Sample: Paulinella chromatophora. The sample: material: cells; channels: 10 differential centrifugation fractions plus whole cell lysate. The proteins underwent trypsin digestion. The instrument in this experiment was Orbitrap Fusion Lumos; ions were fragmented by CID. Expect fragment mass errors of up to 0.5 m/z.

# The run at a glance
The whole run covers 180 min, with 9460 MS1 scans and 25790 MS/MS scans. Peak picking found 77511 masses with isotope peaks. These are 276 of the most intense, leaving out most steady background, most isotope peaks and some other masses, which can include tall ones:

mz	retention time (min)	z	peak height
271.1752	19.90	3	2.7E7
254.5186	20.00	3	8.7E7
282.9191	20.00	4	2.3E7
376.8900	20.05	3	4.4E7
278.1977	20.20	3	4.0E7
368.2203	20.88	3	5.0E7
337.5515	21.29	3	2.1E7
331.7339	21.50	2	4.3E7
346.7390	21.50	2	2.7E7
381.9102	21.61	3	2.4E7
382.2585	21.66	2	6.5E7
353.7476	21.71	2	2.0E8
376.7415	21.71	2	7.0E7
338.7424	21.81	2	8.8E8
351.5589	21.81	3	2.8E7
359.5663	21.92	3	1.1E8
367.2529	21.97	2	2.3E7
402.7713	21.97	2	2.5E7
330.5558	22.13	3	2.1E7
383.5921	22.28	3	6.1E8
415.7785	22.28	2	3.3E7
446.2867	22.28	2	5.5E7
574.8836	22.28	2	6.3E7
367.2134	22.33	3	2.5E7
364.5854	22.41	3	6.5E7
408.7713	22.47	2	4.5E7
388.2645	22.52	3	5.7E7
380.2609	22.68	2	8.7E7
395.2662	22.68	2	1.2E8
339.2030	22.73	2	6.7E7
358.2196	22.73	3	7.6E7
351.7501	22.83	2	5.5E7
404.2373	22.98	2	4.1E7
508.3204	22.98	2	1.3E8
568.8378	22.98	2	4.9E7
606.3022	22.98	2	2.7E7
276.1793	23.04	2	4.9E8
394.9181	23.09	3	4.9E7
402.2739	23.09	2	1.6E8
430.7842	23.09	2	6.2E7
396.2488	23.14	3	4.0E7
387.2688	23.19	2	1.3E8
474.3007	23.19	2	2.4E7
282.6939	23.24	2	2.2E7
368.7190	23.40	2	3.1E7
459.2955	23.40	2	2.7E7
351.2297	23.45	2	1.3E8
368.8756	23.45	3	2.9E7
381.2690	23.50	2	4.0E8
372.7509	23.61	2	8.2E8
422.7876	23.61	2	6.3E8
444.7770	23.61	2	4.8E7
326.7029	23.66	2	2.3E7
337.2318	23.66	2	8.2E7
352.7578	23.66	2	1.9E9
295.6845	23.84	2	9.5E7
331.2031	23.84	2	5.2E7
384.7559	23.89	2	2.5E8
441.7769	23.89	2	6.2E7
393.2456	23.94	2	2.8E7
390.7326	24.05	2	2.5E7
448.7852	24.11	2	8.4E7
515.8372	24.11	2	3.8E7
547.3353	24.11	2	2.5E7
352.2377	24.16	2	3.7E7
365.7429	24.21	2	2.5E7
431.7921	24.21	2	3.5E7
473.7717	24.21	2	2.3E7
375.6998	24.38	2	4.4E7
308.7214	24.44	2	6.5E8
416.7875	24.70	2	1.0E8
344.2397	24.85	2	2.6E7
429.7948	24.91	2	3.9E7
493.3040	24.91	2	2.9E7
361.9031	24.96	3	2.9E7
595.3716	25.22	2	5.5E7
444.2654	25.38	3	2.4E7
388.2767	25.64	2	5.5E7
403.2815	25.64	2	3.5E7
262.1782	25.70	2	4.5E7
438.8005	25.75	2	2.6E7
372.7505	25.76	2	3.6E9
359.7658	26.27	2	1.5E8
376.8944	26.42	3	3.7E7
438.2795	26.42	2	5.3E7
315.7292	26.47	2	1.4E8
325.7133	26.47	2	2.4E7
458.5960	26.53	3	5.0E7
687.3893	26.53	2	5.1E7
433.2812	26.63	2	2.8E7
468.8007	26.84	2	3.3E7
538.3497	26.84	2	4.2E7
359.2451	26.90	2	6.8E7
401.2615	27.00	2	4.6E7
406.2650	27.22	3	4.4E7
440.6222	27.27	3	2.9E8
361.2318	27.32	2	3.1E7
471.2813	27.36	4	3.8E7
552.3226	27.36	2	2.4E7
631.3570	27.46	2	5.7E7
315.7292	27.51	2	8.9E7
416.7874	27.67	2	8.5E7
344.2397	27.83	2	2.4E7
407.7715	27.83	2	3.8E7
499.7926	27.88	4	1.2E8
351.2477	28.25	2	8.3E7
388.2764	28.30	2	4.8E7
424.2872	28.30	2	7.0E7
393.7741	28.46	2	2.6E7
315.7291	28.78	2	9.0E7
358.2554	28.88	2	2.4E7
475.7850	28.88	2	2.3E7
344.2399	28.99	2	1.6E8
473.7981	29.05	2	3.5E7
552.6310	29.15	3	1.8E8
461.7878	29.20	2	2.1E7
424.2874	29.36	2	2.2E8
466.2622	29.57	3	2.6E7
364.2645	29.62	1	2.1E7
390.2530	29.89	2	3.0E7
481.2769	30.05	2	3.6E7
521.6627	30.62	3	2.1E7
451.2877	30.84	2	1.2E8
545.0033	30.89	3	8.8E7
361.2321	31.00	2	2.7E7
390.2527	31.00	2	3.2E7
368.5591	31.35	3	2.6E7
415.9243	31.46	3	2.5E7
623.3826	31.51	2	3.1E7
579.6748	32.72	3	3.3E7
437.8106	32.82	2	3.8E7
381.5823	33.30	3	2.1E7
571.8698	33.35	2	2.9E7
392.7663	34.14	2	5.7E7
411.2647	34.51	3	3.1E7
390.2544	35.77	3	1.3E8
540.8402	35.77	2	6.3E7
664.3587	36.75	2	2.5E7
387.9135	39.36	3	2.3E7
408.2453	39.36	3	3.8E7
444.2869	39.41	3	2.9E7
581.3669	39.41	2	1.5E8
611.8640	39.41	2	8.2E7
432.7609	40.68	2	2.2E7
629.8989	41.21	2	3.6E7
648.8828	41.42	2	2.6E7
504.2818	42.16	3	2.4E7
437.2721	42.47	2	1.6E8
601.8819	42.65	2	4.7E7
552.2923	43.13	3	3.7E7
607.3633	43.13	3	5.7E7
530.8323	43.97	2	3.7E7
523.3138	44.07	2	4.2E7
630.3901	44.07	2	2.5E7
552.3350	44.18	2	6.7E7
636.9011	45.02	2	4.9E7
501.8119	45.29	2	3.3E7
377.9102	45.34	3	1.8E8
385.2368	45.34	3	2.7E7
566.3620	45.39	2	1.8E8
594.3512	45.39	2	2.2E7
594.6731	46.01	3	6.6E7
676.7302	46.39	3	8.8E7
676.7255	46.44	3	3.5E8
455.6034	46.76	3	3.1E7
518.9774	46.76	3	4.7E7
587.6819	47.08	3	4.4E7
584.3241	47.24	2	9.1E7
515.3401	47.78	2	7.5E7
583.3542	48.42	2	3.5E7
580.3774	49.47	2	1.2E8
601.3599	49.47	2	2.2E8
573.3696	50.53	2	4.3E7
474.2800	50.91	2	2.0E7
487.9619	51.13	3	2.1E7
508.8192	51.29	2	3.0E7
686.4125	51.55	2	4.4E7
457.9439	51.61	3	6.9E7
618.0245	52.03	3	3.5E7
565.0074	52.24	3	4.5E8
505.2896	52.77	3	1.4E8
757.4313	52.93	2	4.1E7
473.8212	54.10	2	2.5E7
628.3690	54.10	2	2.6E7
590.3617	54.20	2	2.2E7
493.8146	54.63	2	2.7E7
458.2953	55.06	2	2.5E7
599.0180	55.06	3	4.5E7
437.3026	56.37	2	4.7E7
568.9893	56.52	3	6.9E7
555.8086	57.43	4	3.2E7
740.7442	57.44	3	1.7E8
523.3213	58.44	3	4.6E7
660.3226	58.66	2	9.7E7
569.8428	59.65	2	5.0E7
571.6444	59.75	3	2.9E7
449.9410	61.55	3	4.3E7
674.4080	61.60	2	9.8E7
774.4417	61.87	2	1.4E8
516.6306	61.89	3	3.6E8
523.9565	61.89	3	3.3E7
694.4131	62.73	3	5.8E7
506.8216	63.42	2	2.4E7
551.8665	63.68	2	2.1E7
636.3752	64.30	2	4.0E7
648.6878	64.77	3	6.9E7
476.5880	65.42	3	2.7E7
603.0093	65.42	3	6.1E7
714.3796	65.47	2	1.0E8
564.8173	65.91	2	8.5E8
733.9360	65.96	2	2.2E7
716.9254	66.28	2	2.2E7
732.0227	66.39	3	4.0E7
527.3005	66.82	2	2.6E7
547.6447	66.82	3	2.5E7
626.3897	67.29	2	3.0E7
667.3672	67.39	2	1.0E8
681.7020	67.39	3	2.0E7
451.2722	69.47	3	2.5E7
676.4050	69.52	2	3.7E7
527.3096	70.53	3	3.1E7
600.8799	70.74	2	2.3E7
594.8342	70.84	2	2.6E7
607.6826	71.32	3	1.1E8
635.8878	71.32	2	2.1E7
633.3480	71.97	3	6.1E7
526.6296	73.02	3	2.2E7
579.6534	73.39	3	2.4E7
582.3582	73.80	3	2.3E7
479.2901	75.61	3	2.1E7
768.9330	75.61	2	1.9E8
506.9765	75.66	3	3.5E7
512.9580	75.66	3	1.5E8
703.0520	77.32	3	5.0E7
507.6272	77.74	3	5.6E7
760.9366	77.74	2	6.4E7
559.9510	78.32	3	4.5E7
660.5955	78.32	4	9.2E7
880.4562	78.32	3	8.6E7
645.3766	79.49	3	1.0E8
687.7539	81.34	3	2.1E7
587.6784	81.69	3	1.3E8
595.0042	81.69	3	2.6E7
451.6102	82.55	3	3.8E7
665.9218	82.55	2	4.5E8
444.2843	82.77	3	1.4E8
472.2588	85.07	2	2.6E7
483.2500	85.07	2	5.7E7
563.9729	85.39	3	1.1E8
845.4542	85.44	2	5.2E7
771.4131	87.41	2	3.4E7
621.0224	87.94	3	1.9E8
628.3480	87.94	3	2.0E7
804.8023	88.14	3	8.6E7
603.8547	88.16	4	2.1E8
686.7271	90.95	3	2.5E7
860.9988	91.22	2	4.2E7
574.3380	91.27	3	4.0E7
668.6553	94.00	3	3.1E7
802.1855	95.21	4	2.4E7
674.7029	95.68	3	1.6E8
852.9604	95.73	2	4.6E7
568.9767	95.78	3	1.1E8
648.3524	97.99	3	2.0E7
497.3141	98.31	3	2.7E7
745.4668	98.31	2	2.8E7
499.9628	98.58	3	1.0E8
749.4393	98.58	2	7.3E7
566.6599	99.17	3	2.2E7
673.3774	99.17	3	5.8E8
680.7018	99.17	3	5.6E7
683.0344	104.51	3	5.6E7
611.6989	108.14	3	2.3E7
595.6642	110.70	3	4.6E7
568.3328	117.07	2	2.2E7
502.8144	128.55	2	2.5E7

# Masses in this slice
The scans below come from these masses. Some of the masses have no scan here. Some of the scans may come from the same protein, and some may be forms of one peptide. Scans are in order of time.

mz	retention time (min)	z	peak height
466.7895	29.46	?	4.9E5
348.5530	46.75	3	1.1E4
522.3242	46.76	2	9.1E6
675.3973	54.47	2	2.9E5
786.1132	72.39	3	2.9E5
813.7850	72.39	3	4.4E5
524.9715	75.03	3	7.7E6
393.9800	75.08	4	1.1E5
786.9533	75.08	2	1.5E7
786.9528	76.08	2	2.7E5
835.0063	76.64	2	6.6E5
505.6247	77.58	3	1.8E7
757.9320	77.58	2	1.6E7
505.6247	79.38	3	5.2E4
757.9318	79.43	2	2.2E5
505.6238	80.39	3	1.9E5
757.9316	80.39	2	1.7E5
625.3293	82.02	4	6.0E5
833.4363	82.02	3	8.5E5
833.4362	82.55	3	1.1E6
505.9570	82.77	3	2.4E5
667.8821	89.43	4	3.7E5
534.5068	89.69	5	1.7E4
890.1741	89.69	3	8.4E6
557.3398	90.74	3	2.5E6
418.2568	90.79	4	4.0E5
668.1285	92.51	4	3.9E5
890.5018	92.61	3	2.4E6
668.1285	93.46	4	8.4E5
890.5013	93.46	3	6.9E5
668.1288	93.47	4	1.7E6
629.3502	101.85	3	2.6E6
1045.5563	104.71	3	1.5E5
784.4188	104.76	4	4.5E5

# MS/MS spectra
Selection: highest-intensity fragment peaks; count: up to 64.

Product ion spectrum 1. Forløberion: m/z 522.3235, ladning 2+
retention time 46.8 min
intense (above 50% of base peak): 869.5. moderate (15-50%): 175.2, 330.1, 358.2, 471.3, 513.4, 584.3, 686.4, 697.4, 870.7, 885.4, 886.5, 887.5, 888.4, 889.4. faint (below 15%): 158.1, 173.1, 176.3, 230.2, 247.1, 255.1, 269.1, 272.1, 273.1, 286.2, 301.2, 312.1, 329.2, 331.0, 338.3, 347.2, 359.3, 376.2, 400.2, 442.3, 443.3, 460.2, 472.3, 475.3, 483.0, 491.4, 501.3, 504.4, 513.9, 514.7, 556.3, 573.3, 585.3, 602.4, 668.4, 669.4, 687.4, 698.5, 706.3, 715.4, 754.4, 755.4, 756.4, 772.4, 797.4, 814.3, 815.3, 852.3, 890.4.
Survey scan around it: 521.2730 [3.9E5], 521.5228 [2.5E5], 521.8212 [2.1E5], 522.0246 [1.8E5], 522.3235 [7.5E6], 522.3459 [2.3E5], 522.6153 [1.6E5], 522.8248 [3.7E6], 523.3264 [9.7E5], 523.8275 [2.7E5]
Putative peptide: (tmt)-QLIIGDR [0.99]
Peak identities: {"y1-NH3": 158.1, "y1": 175.2, "y2-H2O": 272.1, "y2-NH3": 273.1, "y3-H2O": 329.2, "y3-NH3 or a1": 330.1, "y3": 347.2, "b1": 358.2, "b1 isotope": 359.3, "y4-H2O": 442.3, "a2": 443.3, "y4": 460.2, "b2": 471.3, "b2 isotope": 472.3, "prec-H2O^2": 513.4, "y5": 573.3, "b3": 584.3, "b3 isotope": 585.3, "y6": 686.4, "y6 isotope": 687.4, "b4": 697.4, "b4 isotope": 698.5, "b5": 754.4, "b5 isotope": 755.4, "b6": 869.5, "b6 isotope": 870.7}

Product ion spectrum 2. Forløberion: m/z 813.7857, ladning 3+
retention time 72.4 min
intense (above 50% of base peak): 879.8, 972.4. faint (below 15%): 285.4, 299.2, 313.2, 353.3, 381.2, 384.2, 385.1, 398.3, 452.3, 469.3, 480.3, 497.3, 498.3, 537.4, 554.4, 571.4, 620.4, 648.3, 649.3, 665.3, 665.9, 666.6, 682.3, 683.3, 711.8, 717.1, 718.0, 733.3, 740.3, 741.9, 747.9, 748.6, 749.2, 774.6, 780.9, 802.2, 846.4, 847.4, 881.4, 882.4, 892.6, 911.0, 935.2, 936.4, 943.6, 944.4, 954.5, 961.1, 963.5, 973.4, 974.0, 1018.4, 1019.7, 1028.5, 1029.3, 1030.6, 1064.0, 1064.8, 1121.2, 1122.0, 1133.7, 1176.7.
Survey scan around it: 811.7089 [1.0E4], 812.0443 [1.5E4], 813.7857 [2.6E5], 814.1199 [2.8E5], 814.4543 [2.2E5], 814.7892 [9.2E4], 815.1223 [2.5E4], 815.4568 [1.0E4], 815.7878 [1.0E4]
Putative peptide: VVNALGQPIDGK(tmt)GDIITDQTR [0.99]
Peak identities: {"b3": 313.2, "b4": 384.2, "b4 isotope": 385.1, "b5-NH3": 480.3, "b5": 497.3, "b5 isotope": 498.3, "b6": 554.4, "y5": 620.4, "b7-NH3": 665.3, "b7": 682.3, "b7 isotope": 683.3, "y11^2": 717.1, "y6": 733.3, "y19^3": 747.9, "y12^2": 774.6, "y7": 846.4, "y14^2": 879.8, "y16^2": 972.4, "y17^2": 1028.5, "y18^2": 1064.0, "y19^2": 1121.2}

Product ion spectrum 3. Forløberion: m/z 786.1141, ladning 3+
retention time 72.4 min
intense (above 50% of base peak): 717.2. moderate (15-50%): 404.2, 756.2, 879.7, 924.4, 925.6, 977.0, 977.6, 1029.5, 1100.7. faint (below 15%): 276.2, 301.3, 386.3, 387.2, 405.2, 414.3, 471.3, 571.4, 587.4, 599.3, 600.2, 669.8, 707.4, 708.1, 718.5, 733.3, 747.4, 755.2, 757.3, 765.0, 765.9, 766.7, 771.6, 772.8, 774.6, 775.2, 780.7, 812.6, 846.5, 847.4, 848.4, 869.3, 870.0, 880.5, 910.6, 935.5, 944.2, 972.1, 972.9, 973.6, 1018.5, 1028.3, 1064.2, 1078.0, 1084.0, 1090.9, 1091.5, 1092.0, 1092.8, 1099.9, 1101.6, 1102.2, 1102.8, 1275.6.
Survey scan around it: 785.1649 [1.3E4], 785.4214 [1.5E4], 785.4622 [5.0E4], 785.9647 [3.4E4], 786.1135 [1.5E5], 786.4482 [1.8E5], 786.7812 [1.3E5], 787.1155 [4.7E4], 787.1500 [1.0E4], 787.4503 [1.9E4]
Compared with scan 2, the neutral mass is about 83.01 Da lighter. The two peak together, so the shorter may have broken off the longer in the ion source. Recurring here: scan 2's y6, y7, y11^2, y12^2, y14^2 and y16^2. Shifted by that mass: that scan's b4 to 301.3 (b1 here), b5 to 414.3 (b2 here), b6 to 471.3 (b3 here), b7 to 599.3 (b4 here).
Putative peptide: (tmt)-ALGQPIDGK(tmt)GDIITDQTR [0.99]
Peak identities: {"y2": 276.2, "b1": 301.3, "a2": 386.3, "y3": 404.2, "y3 isotope": 405.2, "b2": 414.3, "b3": 471.3, "a4": 571.4, "b4": 599.3, "b4 isotope": 600.2, "b9^2": 669.8, "y11^2": 717.2, "y6": 733.3, "b11^2": 756.2, "y12^2": 774.6, "b12^2": 812.6, "y7": 846.5, "y14^2": 879.7, "b7": 924.4, "y16^2": 972.1, "b15^2": 977.0, "y9": 1018.5}

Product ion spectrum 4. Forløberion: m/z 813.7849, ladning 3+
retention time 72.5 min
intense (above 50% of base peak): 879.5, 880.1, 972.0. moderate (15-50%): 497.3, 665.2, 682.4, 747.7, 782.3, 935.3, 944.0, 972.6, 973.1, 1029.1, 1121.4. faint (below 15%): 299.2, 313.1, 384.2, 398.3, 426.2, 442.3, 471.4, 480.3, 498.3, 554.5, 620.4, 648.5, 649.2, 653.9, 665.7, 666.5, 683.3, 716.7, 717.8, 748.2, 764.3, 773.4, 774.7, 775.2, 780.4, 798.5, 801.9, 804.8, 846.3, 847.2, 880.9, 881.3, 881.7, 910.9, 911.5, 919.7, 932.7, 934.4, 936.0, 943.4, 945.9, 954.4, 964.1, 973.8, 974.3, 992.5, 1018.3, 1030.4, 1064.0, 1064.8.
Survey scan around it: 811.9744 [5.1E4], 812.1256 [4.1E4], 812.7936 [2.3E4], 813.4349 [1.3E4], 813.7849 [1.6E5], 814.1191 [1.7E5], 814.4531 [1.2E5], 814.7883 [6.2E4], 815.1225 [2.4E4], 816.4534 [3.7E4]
Same precursor as scan 2 and at about the same time. The peaks in common include that scan's y5, y11^2, y12^2, y14^2, y16^2, y18^2, y19^2 and y19^3.
Putative peptide: VVNALGQPIDGK(tmt)GDIITDQTR [0.99]
Peak identities: {"b3": 313.1, "b4": 384.2, "b5-NH3": 480.3, "b5": 497.3, "b5 isotope": 498.3, "y5": 620.4, "b7": 682.4, "y11^2": 716.7, "y19^3": 747.7, "y12^2": 774.7, "y14^2": 879.5, "y15^2": 944.0, "y16^2": 972.0, "b18^2 or y9": 1018.3, "y18^2": 1064.0, "y19^2": 1121.4}

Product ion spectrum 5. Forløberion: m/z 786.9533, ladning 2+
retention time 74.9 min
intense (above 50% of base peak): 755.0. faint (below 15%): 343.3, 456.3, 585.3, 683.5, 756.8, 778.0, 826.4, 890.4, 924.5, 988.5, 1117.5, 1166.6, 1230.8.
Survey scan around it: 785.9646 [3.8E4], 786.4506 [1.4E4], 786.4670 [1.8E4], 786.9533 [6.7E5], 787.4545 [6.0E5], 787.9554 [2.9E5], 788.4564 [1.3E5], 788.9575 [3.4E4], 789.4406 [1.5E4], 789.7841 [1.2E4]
Putative peptide: (tmt)-LIESM(ox)APGIIQR [0.90]
Peak identities: {"b1": 343.3, "b2": 456.3, "b3": 585.3, "y6": 683.5, "prec-H2O^2": 778.0, "b6": 890.4, "y9": 988.5, "y11": 1230.8}

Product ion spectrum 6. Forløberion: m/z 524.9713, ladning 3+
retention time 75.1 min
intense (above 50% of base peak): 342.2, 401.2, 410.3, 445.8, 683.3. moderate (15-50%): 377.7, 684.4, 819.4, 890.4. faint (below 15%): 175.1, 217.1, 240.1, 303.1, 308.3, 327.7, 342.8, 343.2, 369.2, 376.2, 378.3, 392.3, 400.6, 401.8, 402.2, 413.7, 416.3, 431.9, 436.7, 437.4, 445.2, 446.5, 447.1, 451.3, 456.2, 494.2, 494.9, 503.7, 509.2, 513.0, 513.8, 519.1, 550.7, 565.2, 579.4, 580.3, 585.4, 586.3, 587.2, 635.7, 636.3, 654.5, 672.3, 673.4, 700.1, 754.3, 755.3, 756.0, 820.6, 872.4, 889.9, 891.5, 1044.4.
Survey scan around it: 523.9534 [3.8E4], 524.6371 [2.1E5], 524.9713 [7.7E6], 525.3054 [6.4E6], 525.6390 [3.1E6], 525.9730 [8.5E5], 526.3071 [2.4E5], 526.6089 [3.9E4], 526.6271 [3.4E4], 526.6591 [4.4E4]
The same neutral mass as scan 5, in a different charge state and at about the same time. The peaks in common include scan 5's b3, b6 and y6.
Putative peptide: (tmt)-LIESM(ox)APGIIQR [0.99]
Peak identities: {"y1": 175.1, "y2": 303.1, "y6^2": 342.2, "y7^2": 377.7, "b5^2": 410.3, "y3": 416.3, "b6-H2O^2": 436.7, "b6^2": 445.8, "y8^2": 451.3, "b7^2": 494.2, "y9^2": 494.9, "prec-H2O^3": 519.1, "b9^2": 579.4, "b3": 585.4, "y5": 586.3, "y5 isotope": 587.2, "b10^2": 635.7, "b4-H2O": 654.5, "b4": 672.3, "b4 isotope": 673.4, "y6": 683.3, "y6 isotope": 684.4, "b11^2": 700.1, "y7": 754.3, "y7 isotope": 755.3, "b5": 819.4, "b5 isotope": 820.6, "b6-H2O": 872.4, "b6": 890.4, "b6 isotope": 891.5}

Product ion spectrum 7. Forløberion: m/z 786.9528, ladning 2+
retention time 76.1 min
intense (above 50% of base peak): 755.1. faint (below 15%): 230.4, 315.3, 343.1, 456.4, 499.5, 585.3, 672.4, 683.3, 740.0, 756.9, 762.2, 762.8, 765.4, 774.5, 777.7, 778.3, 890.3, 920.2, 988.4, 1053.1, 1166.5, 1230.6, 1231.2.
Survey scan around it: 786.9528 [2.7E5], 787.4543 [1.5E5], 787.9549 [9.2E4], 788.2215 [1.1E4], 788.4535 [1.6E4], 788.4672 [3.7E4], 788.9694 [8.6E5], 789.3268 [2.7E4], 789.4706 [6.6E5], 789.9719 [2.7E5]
The same precursor as scan 5. The peaks in common include that scan's b2, b3, y6 and y9.
Putative peptide: (tmt)-LIESM(ox)APGIIQR [0.90]
Peak identities: {"b2": 456.4, "b3": 585.3, "y6": 683.3, "y9": 988.4}

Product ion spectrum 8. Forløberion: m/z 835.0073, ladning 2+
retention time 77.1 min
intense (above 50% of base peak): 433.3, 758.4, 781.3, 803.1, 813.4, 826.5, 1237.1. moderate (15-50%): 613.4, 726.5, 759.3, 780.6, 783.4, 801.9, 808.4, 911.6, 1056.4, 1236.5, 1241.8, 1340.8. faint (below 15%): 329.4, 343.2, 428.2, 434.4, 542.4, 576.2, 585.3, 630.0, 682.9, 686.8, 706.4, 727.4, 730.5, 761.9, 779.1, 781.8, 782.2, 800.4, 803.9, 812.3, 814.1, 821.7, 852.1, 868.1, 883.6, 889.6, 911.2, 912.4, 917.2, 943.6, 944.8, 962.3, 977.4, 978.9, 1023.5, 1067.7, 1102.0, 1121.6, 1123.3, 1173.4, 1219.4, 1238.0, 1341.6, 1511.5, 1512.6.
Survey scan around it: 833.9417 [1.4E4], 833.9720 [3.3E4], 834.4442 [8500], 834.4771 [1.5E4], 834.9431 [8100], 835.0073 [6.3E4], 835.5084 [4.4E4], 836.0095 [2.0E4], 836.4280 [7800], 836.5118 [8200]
Putative peptide: (tmt)-VVNALGQPIDGK(tmt) [0.99]
Peak identities: {"b1": 329.4, "b2": 428.2, "y2": 433.3, "y2 isotope": 434.4, "b3": 542.4, "a4": 585.3, "b4": 613.4, "b5": 726.5, "b5 isotope": 727.4, "y5": 758.4, "y5 isotope": 759.3, "b6": 783.4, "prec-H2O^2": 826.5, "a7": 883.6, "b7": 911.6, "y7": 943.6, "y8": 1056.4, "b9": 1121.6, "b10": 1236.5, "y10": 1241.8, "y11": 1340.8}

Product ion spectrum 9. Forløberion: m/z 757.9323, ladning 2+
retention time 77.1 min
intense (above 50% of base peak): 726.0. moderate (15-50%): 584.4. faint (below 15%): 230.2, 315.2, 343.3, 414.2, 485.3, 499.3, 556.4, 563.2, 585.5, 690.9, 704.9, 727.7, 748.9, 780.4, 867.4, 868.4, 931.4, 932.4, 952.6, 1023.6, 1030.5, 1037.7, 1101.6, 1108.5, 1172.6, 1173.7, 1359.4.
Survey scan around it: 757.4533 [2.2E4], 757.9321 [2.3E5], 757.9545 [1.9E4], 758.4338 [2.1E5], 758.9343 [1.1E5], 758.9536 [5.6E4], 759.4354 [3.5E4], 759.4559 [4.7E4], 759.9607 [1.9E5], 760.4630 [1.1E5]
Putative peptide: (tmt)-IAAVPVGDAM(ox)LGR [0.99]
Peak identities: {"a1": 315.2, "b1": 343.3, "b2": 414.2, "b3": 485.3, "y5": 563.2, "b4": 584.4, "b4 isotope": 585.5, "prec-H2O^2": 748.9, "y9": 931.4, "y9 isotope": 932.4, "b8": 952.6, "b9": 1023.6, "y10": 1030.5, "y12": 1172.6, "y12 isotope": 1173.7}

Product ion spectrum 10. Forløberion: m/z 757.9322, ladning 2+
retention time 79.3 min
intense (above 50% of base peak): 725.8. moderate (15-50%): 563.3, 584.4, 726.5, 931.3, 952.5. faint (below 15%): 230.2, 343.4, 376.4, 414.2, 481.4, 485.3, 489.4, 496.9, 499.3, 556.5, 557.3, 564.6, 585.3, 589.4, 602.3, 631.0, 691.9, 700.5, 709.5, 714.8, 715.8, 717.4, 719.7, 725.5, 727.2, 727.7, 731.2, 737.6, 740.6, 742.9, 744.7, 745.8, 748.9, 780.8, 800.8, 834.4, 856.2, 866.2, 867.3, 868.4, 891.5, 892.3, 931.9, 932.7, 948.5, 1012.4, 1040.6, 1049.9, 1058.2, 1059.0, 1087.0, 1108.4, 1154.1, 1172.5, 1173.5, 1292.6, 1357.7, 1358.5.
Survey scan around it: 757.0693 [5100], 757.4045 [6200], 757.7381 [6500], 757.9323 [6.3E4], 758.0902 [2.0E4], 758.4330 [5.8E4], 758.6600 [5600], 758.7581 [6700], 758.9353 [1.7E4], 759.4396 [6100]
The same precursor as scan 9, but 2 min later. Recurring here: scan 9's b2, b3, b4, b8, y5, y9 and y12.
Putative peptide: (tmt)-IAAVPVGDAM(ox)LGR [0.99]
Peak identities: {"b2": 414.2, "b3": 485.3, "y5": 563.3, "b4": 584.4, "b4 isotope": 585.3, "y7-H2O": 717.4, "prec-H2O^2": 748.9, "y9": 931.3, "b8": 952.5, "y10-H2O": 1012.4, "y12": 1172.5, "y12 isotope": 1173.5}

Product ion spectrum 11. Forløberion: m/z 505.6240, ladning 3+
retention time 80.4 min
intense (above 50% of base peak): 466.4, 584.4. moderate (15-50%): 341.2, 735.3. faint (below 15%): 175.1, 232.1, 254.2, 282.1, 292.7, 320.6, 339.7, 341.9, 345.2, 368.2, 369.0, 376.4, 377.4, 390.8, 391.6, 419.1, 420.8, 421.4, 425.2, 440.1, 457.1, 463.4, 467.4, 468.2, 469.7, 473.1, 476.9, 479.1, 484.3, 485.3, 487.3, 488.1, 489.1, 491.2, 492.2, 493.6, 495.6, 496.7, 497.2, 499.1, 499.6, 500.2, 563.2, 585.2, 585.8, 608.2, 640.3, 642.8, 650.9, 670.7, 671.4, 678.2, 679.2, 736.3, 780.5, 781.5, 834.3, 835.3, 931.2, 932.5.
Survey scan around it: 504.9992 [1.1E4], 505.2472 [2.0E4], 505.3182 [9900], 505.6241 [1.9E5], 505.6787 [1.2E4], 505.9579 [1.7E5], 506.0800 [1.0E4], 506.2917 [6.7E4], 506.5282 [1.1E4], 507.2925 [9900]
The same neutral mass as scan 9, in a different charge state, but 3 min later. The peaks in common include that scan's b3, b4 and y5.
Putative peptide: (tmt)-IAAVPVGDAM(ox)LGR [0.99]
Peak identities: {"y2": 232.1, "b5^2": 341.2, "y3": 345.2, "y7^2": 368.2, "b6^2": 390.8, "b7^2": 419.1, "y9^2": 466.4, "b8^2": 476.9, "b3": 485.3, "y5": 563.2, "b4": 584.4, "b10^2": 585.8, "y6": 678.2, "y6 isotope": 679.2, "y7": 735.3, "y7 isotope": 736.3, "b6": 780.5, "b6 isotope": 781.5, "y8": 834.3, "y8 isotope": 835.3}

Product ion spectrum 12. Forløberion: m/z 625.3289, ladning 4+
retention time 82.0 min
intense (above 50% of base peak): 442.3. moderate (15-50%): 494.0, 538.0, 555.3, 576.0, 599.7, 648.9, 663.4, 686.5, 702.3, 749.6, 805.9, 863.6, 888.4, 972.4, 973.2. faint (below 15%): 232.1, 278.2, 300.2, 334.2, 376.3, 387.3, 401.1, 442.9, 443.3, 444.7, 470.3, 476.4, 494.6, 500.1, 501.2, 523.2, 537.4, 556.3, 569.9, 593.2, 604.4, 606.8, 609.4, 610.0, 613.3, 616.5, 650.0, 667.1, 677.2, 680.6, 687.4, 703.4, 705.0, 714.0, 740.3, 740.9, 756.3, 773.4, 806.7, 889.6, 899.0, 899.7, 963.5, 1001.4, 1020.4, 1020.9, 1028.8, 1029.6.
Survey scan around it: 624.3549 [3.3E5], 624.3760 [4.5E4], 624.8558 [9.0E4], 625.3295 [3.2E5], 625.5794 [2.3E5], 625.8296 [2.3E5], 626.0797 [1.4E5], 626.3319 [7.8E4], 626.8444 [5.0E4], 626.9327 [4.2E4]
Putative peptide: (tmt)-SVHEPM(ox)QTGITAIDAM(ox)IPIGR [0.98]
Peak identities: {"y2": 232.1, "y5^2": 278.2, "y4": 442.3, "y9^2": 501.2, "y5": 555.3, "y5 isotope": 556.3, "b9^2": 606.8, "b10^2 or y13-H2O^2": 663.4, "y6": 702.3, "y6 isotope": 703.4, "b12^2": 749.6, "y7": 773.4, "b13^2": 805.9, "b14^2": 863.6, "y8": 888.4, "y8 isotope": 889.6, "b15^2": 899.0, "b16^2": 972.4}

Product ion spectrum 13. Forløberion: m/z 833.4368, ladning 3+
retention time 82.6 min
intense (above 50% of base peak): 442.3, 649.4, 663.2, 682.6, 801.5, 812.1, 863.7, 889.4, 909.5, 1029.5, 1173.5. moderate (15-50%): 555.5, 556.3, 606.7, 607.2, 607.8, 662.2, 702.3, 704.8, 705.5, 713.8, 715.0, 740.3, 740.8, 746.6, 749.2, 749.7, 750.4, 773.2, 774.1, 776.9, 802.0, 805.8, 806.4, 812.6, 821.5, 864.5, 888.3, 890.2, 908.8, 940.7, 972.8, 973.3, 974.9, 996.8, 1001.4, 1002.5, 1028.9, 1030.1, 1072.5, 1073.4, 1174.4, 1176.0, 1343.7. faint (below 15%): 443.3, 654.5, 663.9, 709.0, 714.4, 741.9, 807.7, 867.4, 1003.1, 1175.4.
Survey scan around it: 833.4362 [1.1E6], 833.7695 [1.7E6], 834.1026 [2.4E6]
The same neutral mass as scan 12, in a different charge state. The peaks in common include that scan's b9^2, b12^2, b14^2, y4, y6, y7 and y8.
Putative peptide: (tmt)-SVHEPM(ox)QTGITAIDAM(ox)IPIGR [0.99]
Peak identities: {"y4": 442.3, "y4 isotope": 443.3, "b9^2": 606.7, "b10^2": 663.2, "y6": 702.3, "b11-H2O^2": 704.8, "b11^2": 713.8, "b12-H2O^2": 740.3, "b12^2": 749.2, "y7": 773.2, "b13^2": 806.4, "b14^2": 863.7, "y8": 888.3, "y17^2": 908.8, "y18^2": 973.3, "y9": 1001.4, "y9 isotope": 1002.5, "b17^2": 1029.5, "y10": 1072.5, "y10 isotope": 1073.4, "y11": 1173.5, "y11 isotope": 1174.4, "y13": 1343.7}

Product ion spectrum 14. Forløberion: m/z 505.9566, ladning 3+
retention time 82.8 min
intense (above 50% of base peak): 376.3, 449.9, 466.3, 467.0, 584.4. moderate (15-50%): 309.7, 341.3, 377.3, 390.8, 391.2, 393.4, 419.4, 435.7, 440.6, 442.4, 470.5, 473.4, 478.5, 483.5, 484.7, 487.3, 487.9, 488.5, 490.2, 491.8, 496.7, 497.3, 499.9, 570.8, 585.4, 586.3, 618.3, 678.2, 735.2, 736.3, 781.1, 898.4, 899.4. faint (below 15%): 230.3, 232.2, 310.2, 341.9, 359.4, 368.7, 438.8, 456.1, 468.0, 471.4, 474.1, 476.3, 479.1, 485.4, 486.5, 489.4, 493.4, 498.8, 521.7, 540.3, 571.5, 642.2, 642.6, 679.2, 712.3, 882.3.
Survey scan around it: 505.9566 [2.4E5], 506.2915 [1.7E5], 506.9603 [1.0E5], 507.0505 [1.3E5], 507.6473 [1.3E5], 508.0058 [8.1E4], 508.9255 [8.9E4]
Putative peptide: (tmt)-IAAVPVGDAM(ox)LGR selected as M+1 [0.95]
Peak identities: {"y2": 232.2, "y7-H2O^2": 359.4, "b6^2": 390.8, "b7^2": 419.4, "y9^2": 466.3, "b3": 485.4, "prec-H2O^3": 499.9, "b4": 584.4, "b4 isotope": 585.4, "b11^2": 642.6, "y6": 678.2, "y6 isotope": 679.2, "y7": 735.2}

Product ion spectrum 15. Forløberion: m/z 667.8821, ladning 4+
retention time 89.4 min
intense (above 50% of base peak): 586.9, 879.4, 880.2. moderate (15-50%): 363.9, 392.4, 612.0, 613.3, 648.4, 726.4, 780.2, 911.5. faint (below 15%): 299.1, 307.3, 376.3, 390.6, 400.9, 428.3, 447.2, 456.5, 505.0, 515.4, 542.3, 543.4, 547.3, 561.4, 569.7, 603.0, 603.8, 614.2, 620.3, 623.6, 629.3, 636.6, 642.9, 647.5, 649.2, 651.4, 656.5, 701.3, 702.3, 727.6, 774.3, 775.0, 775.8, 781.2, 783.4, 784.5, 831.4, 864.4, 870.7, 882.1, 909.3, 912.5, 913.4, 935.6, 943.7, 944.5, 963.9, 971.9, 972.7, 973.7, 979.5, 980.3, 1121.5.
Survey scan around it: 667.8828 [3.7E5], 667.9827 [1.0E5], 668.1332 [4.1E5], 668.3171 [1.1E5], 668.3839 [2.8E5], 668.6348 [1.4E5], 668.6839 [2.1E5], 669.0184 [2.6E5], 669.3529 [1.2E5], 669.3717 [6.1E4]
Against scan 2, this peptide measures about 229.16 Da heavier. Shared peaks include that scan's y5, y12^2, y14^2 and y16^2. Shifted by that mass: scan 2's b3 to 542.3, b4 to 613.3, b5 to 726.4, b6 to 783.4, b7 to 911.5.
Putative peptide: (tmt)-VVNALGQPIDGK(tmt)GDIITDQTR [0.99]
Peak identities: {"b5^2": 363.9, "b6^2": 392.4, "b2": 428.3, "b7^2": 456.5, "b3": 542.3, "b3 isotope": 543.4, "y14^3": 586.9, "b4": 613.3, "b4 isotope": 614.2, "y5": 620.3, "y15^3": 629.3, "y16^3": 648.4, "b5": 726.4, "b5 isotope": 727.6, "y12^2": 774.3, "b6": 783.4, "y13^2": 831.4, "y14^2": 879.4, "b7": 911.5, "b7 isotope": 912.5, "y16^2": 971.9}

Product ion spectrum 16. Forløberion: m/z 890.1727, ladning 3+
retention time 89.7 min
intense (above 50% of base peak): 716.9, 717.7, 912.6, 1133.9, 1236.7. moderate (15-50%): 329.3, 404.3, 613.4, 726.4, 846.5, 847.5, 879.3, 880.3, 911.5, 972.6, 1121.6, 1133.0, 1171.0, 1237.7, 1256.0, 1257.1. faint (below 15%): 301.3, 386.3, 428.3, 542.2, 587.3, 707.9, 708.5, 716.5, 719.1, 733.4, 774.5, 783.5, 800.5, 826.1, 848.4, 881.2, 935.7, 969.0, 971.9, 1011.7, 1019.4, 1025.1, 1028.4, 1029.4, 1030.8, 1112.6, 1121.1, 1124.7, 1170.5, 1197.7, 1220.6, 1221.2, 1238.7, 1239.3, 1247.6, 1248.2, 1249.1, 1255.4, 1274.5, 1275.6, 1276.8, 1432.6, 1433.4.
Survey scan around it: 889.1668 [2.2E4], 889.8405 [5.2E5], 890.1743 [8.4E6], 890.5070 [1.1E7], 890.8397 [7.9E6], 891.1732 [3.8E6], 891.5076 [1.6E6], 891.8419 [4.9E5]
Same neutral mass as scan 15, in a different charge state and at about the same time. The peaks in common include scan 15's b3, b4, b5, b6, b7, y12^2, y14^2 and y16^2.
Putative peptide: (tmt)-VVNALGQPIDGK(tmt)GDIITDQTR [0.99]
Peak identities: {"a1": 301.3, "b1": 329.3, "y3": 404.3, "b2": 428.3, "b3": 542.2, "b4": 613.4, "y11-H2O^2": 707.9, "y11^2": 716.9, "b5": 726.4, "y6": 733.4, "y12^2": 774.5, "b6": 783.5, "b12^2": 826.1, "y7": 846.5, "y7 isotope": 847.5, "y14^2": 879.3, "b7": 911.5, "b15^2": 969.0, "y16^2": 971.9, "b16^2": 1025.1, "y17^2": 1028.4, "y19^2": 1121.1, "b18^2": 1133.0, "y20^2": 1171.0, "b10": 1236.7, "b10 isotope": 1237.7, "b20^2": 1247.6, "y11": 1432.6}

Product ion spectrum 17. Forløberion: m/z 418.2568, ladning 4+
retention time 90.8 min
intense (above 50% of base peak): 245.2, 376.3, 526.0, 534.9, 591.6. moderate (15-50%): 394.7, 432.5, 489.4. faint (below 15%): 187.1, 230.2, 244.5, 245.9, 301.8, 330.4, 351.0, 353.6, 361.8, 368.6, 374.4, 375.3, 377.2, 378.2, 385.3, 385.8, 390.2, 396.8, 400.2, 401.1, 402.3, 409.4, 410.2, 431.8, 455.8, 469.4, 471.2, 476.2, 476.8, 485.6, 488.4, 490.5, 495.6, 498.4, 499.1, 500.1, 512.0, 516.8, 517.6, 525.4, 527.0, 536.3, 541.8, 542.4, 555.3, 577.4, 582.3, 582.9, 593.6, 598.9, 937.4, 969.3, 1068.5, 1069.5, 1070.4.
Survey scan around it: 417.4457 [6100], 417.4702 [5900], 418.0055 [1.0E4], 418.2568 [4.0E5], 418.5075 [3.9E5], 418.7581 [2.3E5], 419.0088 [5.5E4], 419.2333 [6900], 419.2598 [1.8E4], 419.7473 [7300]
Putative peptide: VSIRPDEISAILK(tmt) [0.99]
Peak identities: {"y2^2": 245.2, "y3^2": 301.8, "y1": 376.3, "y1 isotope": 377.2, "b7-H2O^2": 390.2, "y2": 489.4, "y2 isotope": 490.5, "b9^2": 499.1, "b10-H2O^2": 526.0, "b10^2": 534.9, "b11-H2O^2": 582.3, "b11^2": 591.6, "b10": 1068.5, "b10 isotope": 1069.5}

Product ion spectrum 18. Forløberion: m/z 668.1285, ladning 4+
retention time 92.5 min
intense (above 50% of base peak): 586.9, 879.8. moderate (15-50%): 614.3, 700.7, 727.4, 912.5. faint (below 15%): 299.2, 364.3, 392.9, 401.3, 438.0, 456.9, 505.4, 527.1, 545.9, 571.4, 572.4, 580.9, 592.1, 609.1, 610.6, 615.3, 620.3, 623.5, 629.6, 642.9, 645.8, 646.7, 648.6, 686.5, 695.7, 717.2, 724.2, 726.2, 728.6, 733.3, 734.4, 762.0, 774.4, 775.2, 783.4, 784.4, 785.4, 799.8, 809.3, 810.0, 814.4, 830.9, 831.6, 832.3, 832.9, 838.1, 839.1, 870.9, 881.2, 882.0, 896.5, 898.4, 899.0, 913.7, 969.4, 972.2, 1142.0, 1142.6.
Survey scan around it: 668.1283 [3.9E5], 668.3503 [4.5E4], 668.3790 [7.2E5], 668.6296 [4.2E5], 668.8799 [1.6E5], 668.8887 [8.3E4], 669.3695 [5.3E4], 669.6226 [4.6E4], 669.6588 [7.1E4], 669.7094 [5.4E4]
Compared with scan 15, this peptide measures about 0.99 Da heavier. Recurring here: that scan's b7^2, y5, y12^2, y14^2, y14^3 and y16^2.
Putative peptide: (tmt)-VVN(deam)ALGQPIDGK(tmt)GDIITDQTR [0.85]
Peak identities: {"b7^2": 456.9, "y14^3": 586.9, "b4": 614.3, "b4 isotope": 615.3, "y5": 620.3, "b5": 727.4, "b5 isotope": 728.6, "y6": 733.3, "y6 isotope": 734.4, "y12^2": 774.4, "b6": 784.4, "b6 isotope": 785.4, "y13^2": 830.9, "y14^2": 879.8, "b7 or b14^2": 912.5, "y16^2": 972.2}

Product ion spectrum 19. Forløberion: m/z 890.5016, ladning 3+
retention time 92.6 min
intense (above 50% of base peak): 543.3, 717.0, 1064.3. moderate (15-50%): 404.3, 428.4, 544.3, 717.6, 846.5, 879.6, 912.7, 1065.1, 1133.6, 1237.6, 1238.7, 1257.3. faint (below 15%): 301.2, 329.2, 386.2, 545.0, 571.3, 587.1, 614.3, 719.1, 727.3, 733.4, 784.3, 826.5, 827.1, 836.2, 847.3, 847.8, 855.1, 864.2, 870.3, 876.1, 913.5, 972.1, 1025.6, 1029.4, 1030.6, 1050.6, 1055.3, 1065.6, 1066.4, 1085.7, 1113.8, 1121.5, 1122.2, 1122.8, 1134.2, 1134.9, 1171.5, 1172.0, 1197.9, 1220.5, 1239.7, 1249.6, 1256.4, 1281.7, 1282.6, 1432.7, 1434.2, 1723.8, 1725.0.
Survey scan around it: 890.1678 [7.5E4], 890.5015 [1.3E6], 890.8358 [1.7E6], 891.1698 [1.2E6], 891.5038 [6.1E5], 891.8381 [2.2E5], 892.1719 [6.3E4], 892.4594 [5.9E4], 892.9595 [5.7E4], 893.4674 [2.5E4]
The same neutral mass as scan 18, at another charge and at about the same time. The peaks in common include that scan's b4, b5, b6, y6, y14^2 and y16^2.
Putative peptide: (tmt)-VVN(deam)ALGQPIDGK(tmt)GDIITDQTR [0.99]
Peak identities: {"a1": 301.2, "b1": 329.2, "y3-H2O": 386.2, "y3": 404.3, "b2": 428.4, "b3": 543.3, "b3 isotope": 544.3, "b4": 614.3, "y11^2": 717.0, "b5": 727.3, "y6": 733.4, "b6": 784.3, "b12^2": 826.5, "y7": 846.5, "y7 isotope": 847.3, "b13^2": 855.1, "y14^2": 879.6, "b14^2 or b7": 912.7, "y16^2": 972.1, "b16^2": 1025.6, "y18^2": 1064.3, "y19^2": 1121.5, "b9": 1122.8, "b18^2": 1133.6, "y20^2": 1171.5, "b19^2": 1197.9, "b10": 1237.6, "y11": 1432.7}

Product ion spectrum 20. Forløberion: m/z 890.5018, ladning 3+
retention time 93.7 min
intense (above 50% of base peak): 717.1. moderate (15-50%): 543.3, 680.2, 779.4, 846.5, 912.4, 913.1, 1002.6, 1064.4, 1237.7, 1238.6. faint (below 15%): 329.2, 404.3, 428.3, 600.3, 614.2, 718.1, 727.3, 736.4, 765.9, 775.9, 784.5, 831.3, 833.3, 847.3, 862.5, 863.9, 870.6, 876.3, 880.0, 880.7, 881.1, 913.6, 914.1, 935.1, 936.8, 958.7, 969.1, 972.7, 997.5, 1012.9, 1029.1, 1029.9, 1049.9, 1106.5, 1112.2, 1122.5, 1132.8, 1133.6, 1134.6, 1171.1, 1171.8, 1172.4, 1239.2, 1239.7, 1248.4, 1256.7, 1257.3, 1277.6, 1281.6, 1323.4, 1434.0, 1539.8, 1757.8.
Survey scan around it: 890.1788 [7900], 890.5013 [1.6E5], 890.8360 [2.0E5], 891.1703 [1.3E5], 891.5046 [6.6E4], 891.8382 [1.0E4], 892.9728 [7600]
Same precursor as scan 19. Recurring here: that scan's b9, b10, b18^2, y3, y7, y11^2, y18^2 and y20^2.
Putative peptide: (tmt)-VVN(deam)ALGQPIDGK(tmt)GDIITDQTR [0.98]
Peak identities: {"b1": 329.2, "y3": 404.3, "b2": 428.3, "b3": 543.3, "y17-H2O^3 or y10-NH3^2": 680.2, "y11^2": 717.1, "b6": 784.5, "y7": 846.5, "y14-H2O^2": 870.6, "b7 or b14^2": 912.4, "b15^2": 969.1, "y18^2": 1064.4, "b9": 1122.5, "b18^2": 1133.6, "y20^2": 1171.1, "b10": 1237.7, "b10 isotope": 1238.6, "b20-H2O^2": 1239.2, "b20^2": 1248.4}

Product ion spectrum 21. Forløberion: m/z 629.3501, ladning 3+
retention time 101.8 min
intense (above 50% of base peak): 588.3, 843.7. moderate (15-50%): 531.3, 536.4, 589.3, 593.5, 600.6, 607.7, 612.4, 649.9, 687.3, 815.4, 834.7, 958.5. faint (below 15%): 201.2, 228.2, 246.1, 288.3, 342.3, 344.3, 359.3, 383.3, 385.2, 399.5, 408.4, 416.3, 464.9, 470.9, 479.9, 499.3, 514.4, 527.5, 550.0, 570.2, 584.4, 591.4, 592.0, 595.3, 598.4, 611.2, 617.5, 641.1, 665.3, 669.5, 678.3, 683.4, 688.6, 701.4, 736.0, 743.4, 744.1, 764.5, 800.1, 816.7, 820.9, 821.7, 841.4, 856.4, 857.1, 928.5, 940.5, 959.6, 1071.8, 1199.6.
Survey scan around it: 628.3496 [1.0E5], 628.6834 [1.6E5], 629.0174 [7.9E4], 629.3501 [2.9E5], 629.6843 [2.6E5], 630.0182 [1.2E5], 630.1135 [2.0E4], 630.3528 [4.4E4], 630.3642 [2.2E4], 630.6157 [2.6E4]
Putative peptide: SISISNVGTVLQVGDGIAR [0.99]
Peak identities: {"b2 or b4^2": 201.2, "y2-H2O": 228.2, "y2": 246.1, "b3": 288.3, "y7^2": 344.3, "y3": 359.3, "b4-H2O": 383.3, "y8^2": 408.4, "y4": 416.3, "y9^2": 464.9, "b10-H2O^2": 470.9, "b10^2": 479.9, "y10^2": 514.4, "y5": 531.3, "b11^2": 536.4, "y6-H2O": 570.2, "y6": 588.3, "y6 isotope": 589.3, "b12-H2O^2": 591.4, "y12^2": 593.5, "b12^2": 600.6, "b13-H2O^2": 641.1, "b13^2": 649.9, "b14^2": 678.3, "b7-H2O": 683.4, "y7": 687.3, "b7": 701.4, "b15^2": 736.0, "y15^2": 743.4, "b16^2": 764.5, "y16^2": 800.1, "y8": 815.4, "b17^2": 820.9, "b9-H2O": 841.4, "y17^2": 843.7, "b18^2": 856.4, "y9": 928.5, "b10-H2O": 940.5, "b10": 958.5, "b10 isotope": 959.6, "b12": 1199.6}

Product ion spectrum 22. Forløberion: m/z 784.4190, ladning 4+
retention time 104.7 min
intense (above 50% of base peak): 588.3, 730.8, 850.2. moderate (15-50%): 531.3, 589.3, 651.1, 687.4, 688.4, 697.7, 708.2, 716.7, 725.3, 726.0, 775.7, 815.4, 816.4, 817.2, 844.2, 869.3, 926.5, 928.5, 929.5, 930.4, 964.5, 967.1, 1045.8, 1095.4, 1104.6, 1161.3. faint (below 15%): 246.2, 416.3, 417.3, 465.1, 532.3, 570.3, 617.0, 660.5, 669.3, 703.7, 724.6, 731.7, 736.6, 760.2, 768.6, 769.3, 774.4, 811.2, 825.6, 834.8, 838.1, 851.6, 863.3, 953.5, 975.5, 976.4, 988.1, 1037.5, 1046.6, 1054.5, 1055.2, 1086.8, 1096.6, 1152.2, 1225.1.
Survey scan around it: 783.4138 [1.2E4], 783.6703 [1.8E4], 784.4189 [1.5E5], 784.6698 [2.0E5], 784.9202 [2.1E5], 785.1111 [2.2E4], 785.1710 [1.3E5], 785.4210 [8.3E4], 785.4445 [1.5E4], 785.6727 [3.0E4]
Relative to scan 21, this peptide measures about 1248.62 Da heavier. Recurring here: scan 21's y2, y4, y5, y6, y7, y8 and y9. Moved by the same mass, divided by the ion's charge: scan 21's b12^2 to 1225.1 (b20^2 here).
Putative peptide: QQIEDYDK(tmt)SISISNVGTVLQVGDGIAR [0.99]
Peak identities: {"y2": 246.2, "y4": 416.3, "y5": 531.3, "y5 isotope": 532.3, "y6-H2O": 570.3, "y6": 588.3, "y6 isotope": 589.3, "b9^2 or y7-H2O": 669.3, "y7": 687.4, "y7 isotope": 688.4, "b10^2": 725.3, "b6-NH3": 760.2, "b11^2": 769.3, "y8": 815.4, "b12^2": 825.6, "b13^2": 869.3, "y9": 928.5, "b15^2": 975.5, "b17^2": 1054.5, "b20^2": 1225.1}

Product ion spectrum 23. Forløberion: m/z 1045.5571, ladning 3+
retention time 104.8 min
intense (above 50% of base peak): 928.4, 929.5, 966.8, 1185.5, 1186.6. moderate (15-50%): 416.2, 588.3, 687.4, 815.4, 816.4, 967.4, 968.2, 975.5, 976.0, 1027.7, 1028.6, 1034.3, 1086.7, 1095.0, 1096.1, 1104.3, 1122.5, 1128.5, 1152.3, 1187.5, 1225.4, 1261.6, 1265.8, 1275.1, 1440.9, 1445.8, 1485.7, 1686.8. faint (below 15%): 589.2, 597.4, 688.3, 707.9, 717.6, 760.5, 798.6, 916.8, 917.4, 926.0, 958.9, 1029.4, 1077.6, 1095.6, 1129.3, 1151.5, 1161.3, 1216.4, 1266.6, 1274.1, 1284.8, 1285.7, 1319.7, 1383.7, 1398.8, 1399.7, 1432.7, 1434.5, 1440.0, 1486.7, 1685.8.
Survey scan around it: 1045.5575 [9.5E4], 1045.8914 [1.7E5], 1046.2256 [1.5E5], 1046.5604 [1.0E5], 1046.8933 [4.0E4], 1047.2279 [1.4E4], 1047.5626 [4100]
The same neutral mass as scan 22, at another charge and at about the same time. The peaks in common include that scan's b15^2, y4, y6, y7, y8 and y9.
Putative peptide: QQIEDYDK(tmt)SISISNVGTVLQVGDGIAR [0.99]
Peak identities: {"y4": 416.2, "y6": 588.3, "y6 isotope": 589.2, "y7": 687.4, "y7 isotope": 688.3, "y8": 815.4, "b14^2": 926.0, "y9": 928.4, "y9 isotope": 929.5, "b15^2": 975.5, "y10": 1027.7, "y10 isotope": 1028.6, "b18^2": 1104.3, "y20^2": 1122.5, "y11": 1128.5, "y11 isotope": 1129.3, "b19-H2O^2": 1151.5, "y12": 1185.5, "y12 isotope": 1186.6, "y22^2": 1261.6, "b21^2": 1274.1, "y13": 1284.8, "y13 isotope": 1285.7, "b9-NH3": 1319.7, "y24^2": 1383.7, "y14": 1398.8, "y14 isotope": 1399.7, "b10-NH3": 1432.7, "y25^2": 1440.0, "y15": 1485.7, "y15 isotope": 1486.7, "y17": 1685.8}

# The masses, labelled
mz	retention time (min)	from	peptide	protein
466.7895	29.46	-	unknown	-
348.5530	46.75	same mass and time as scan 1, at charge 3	(tmt)-QLIIGDR	a variant or close relative of atpA
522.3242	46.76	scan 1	(tmt)-QLIIGDR	a variant or close relative of atpA
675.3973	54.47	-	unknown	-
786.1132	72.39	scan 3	(tmt)-ALGQPIDGK(tmt)GDIITDQTR	atpA
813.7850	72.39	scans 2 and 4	VVNALGQPIDGK(tmt)GDIITDQTR	atpA
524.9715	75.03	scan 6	(tmt)-LIESM(ox)APGIIQR	atpA
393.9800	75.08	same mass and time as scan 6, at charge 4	(tmt)-LIESM(ox)APGIIQR	atpA
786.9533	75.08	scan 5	(tmt)-LIESM(ox)APGIIQR	atpA
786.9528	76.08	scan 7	(tmt)-LIESM(ox)APGIIQR	atpA
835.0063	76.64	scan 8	(tmt)-VVNALGQPIDGK(tmt)	atpA
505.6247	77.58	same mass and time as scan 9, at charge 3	(tmt)-IAAVPVGDAM(ox)LGR	atpA
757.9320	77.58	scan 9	(tmt)-IAAVPVGDAM(ox)LGR	atpA
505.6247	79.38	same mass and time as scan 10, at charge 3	(tmt)-IAAVPVGDAM(ox)LGR	atpA
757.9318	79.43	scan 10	(tmt)-IAAVPVGDAM(ox)LGR	atpA
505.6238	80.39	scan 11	(tmt)-IAAVPVGDAM(ox)LGR	atpA
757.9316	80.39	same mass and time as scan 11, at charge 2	(tmt)-IAAVPVGDAM(ox)LGR	atpA
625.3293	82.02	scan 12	(tmt)-SVHEPM(ox)QTGITAIDAM(ox)IPIGR	atpA
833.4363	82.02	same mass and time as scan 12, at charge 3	(tmt)-SVHEPM(ox)QTGITAIDAM(ox)IPIGR	atpA
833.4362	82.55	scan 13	(tmt)-SVHEPM(ox)QTGITAIDAM(ox)IPIGR	atpA
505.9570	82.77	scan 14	(tmt)-IAAVPVGDAM(ox)LGR selected as M+1	atpA
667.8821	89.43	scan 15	(tmt)-VVNALGQPIDGK(tmt)GDIITDQTR	atpA
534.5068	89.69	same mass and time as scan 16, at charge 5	(tmt)-VVNALGQPIDGK(tmt)GDIITDQTR	atpA
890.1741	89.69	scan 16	(tmt)-VVNALGQPIDGK(tmt)GDIITDQTR	atpA
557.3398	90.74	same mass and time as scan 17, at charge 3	VSIRPDEISAILK(tmt)	atpA
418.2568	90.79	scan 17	VSIRPDEISAILK(tmt)	atpA
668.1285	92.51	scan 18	(tmt)-VVN(deam)ALGQPIDGK(tmt)GDIITDQTR	atpA
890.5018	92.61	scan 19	(tmt)-VVN(deam)ALGQPIDGK(tmt)GDIITDQTR	atpA
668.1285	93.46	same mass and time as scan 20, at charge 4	(tmt)-VVN(deam)ALGQPIDGK(tmt)GDIITDQTR	atpA
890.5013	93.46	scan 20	(tmt)-VVN(deam)ALGQPIDGK(tmt)GDIITDQTR	atpA
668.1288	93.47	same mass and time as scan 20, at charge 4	(tmt)-VVN(deam)ALGQPIDGK(tmt)GDIITDQTR	atpA
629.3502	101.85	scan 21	SISISNVGTVLQVGDGIAR	atpA
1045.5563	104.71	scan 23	QQIEDYDK(tmt)SISISNVGTVLQVGDGIAR	atpA
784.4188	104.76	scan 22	QQIEDYDK(tmt)SISISNVGTVLQVGDGIAR	atpA

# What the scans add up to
- Scans 1, 2, 3, 4, 5, 6, 7, 8, 9, 10, 11, 12, 13, 14, 15, 16, 17, 18, 19, 20, 21, 22 and 23: 10 peptides of ATP synthase subunit alpha (atpA, B1X3Y6, Paulinella chromatophora) or of its close relatives.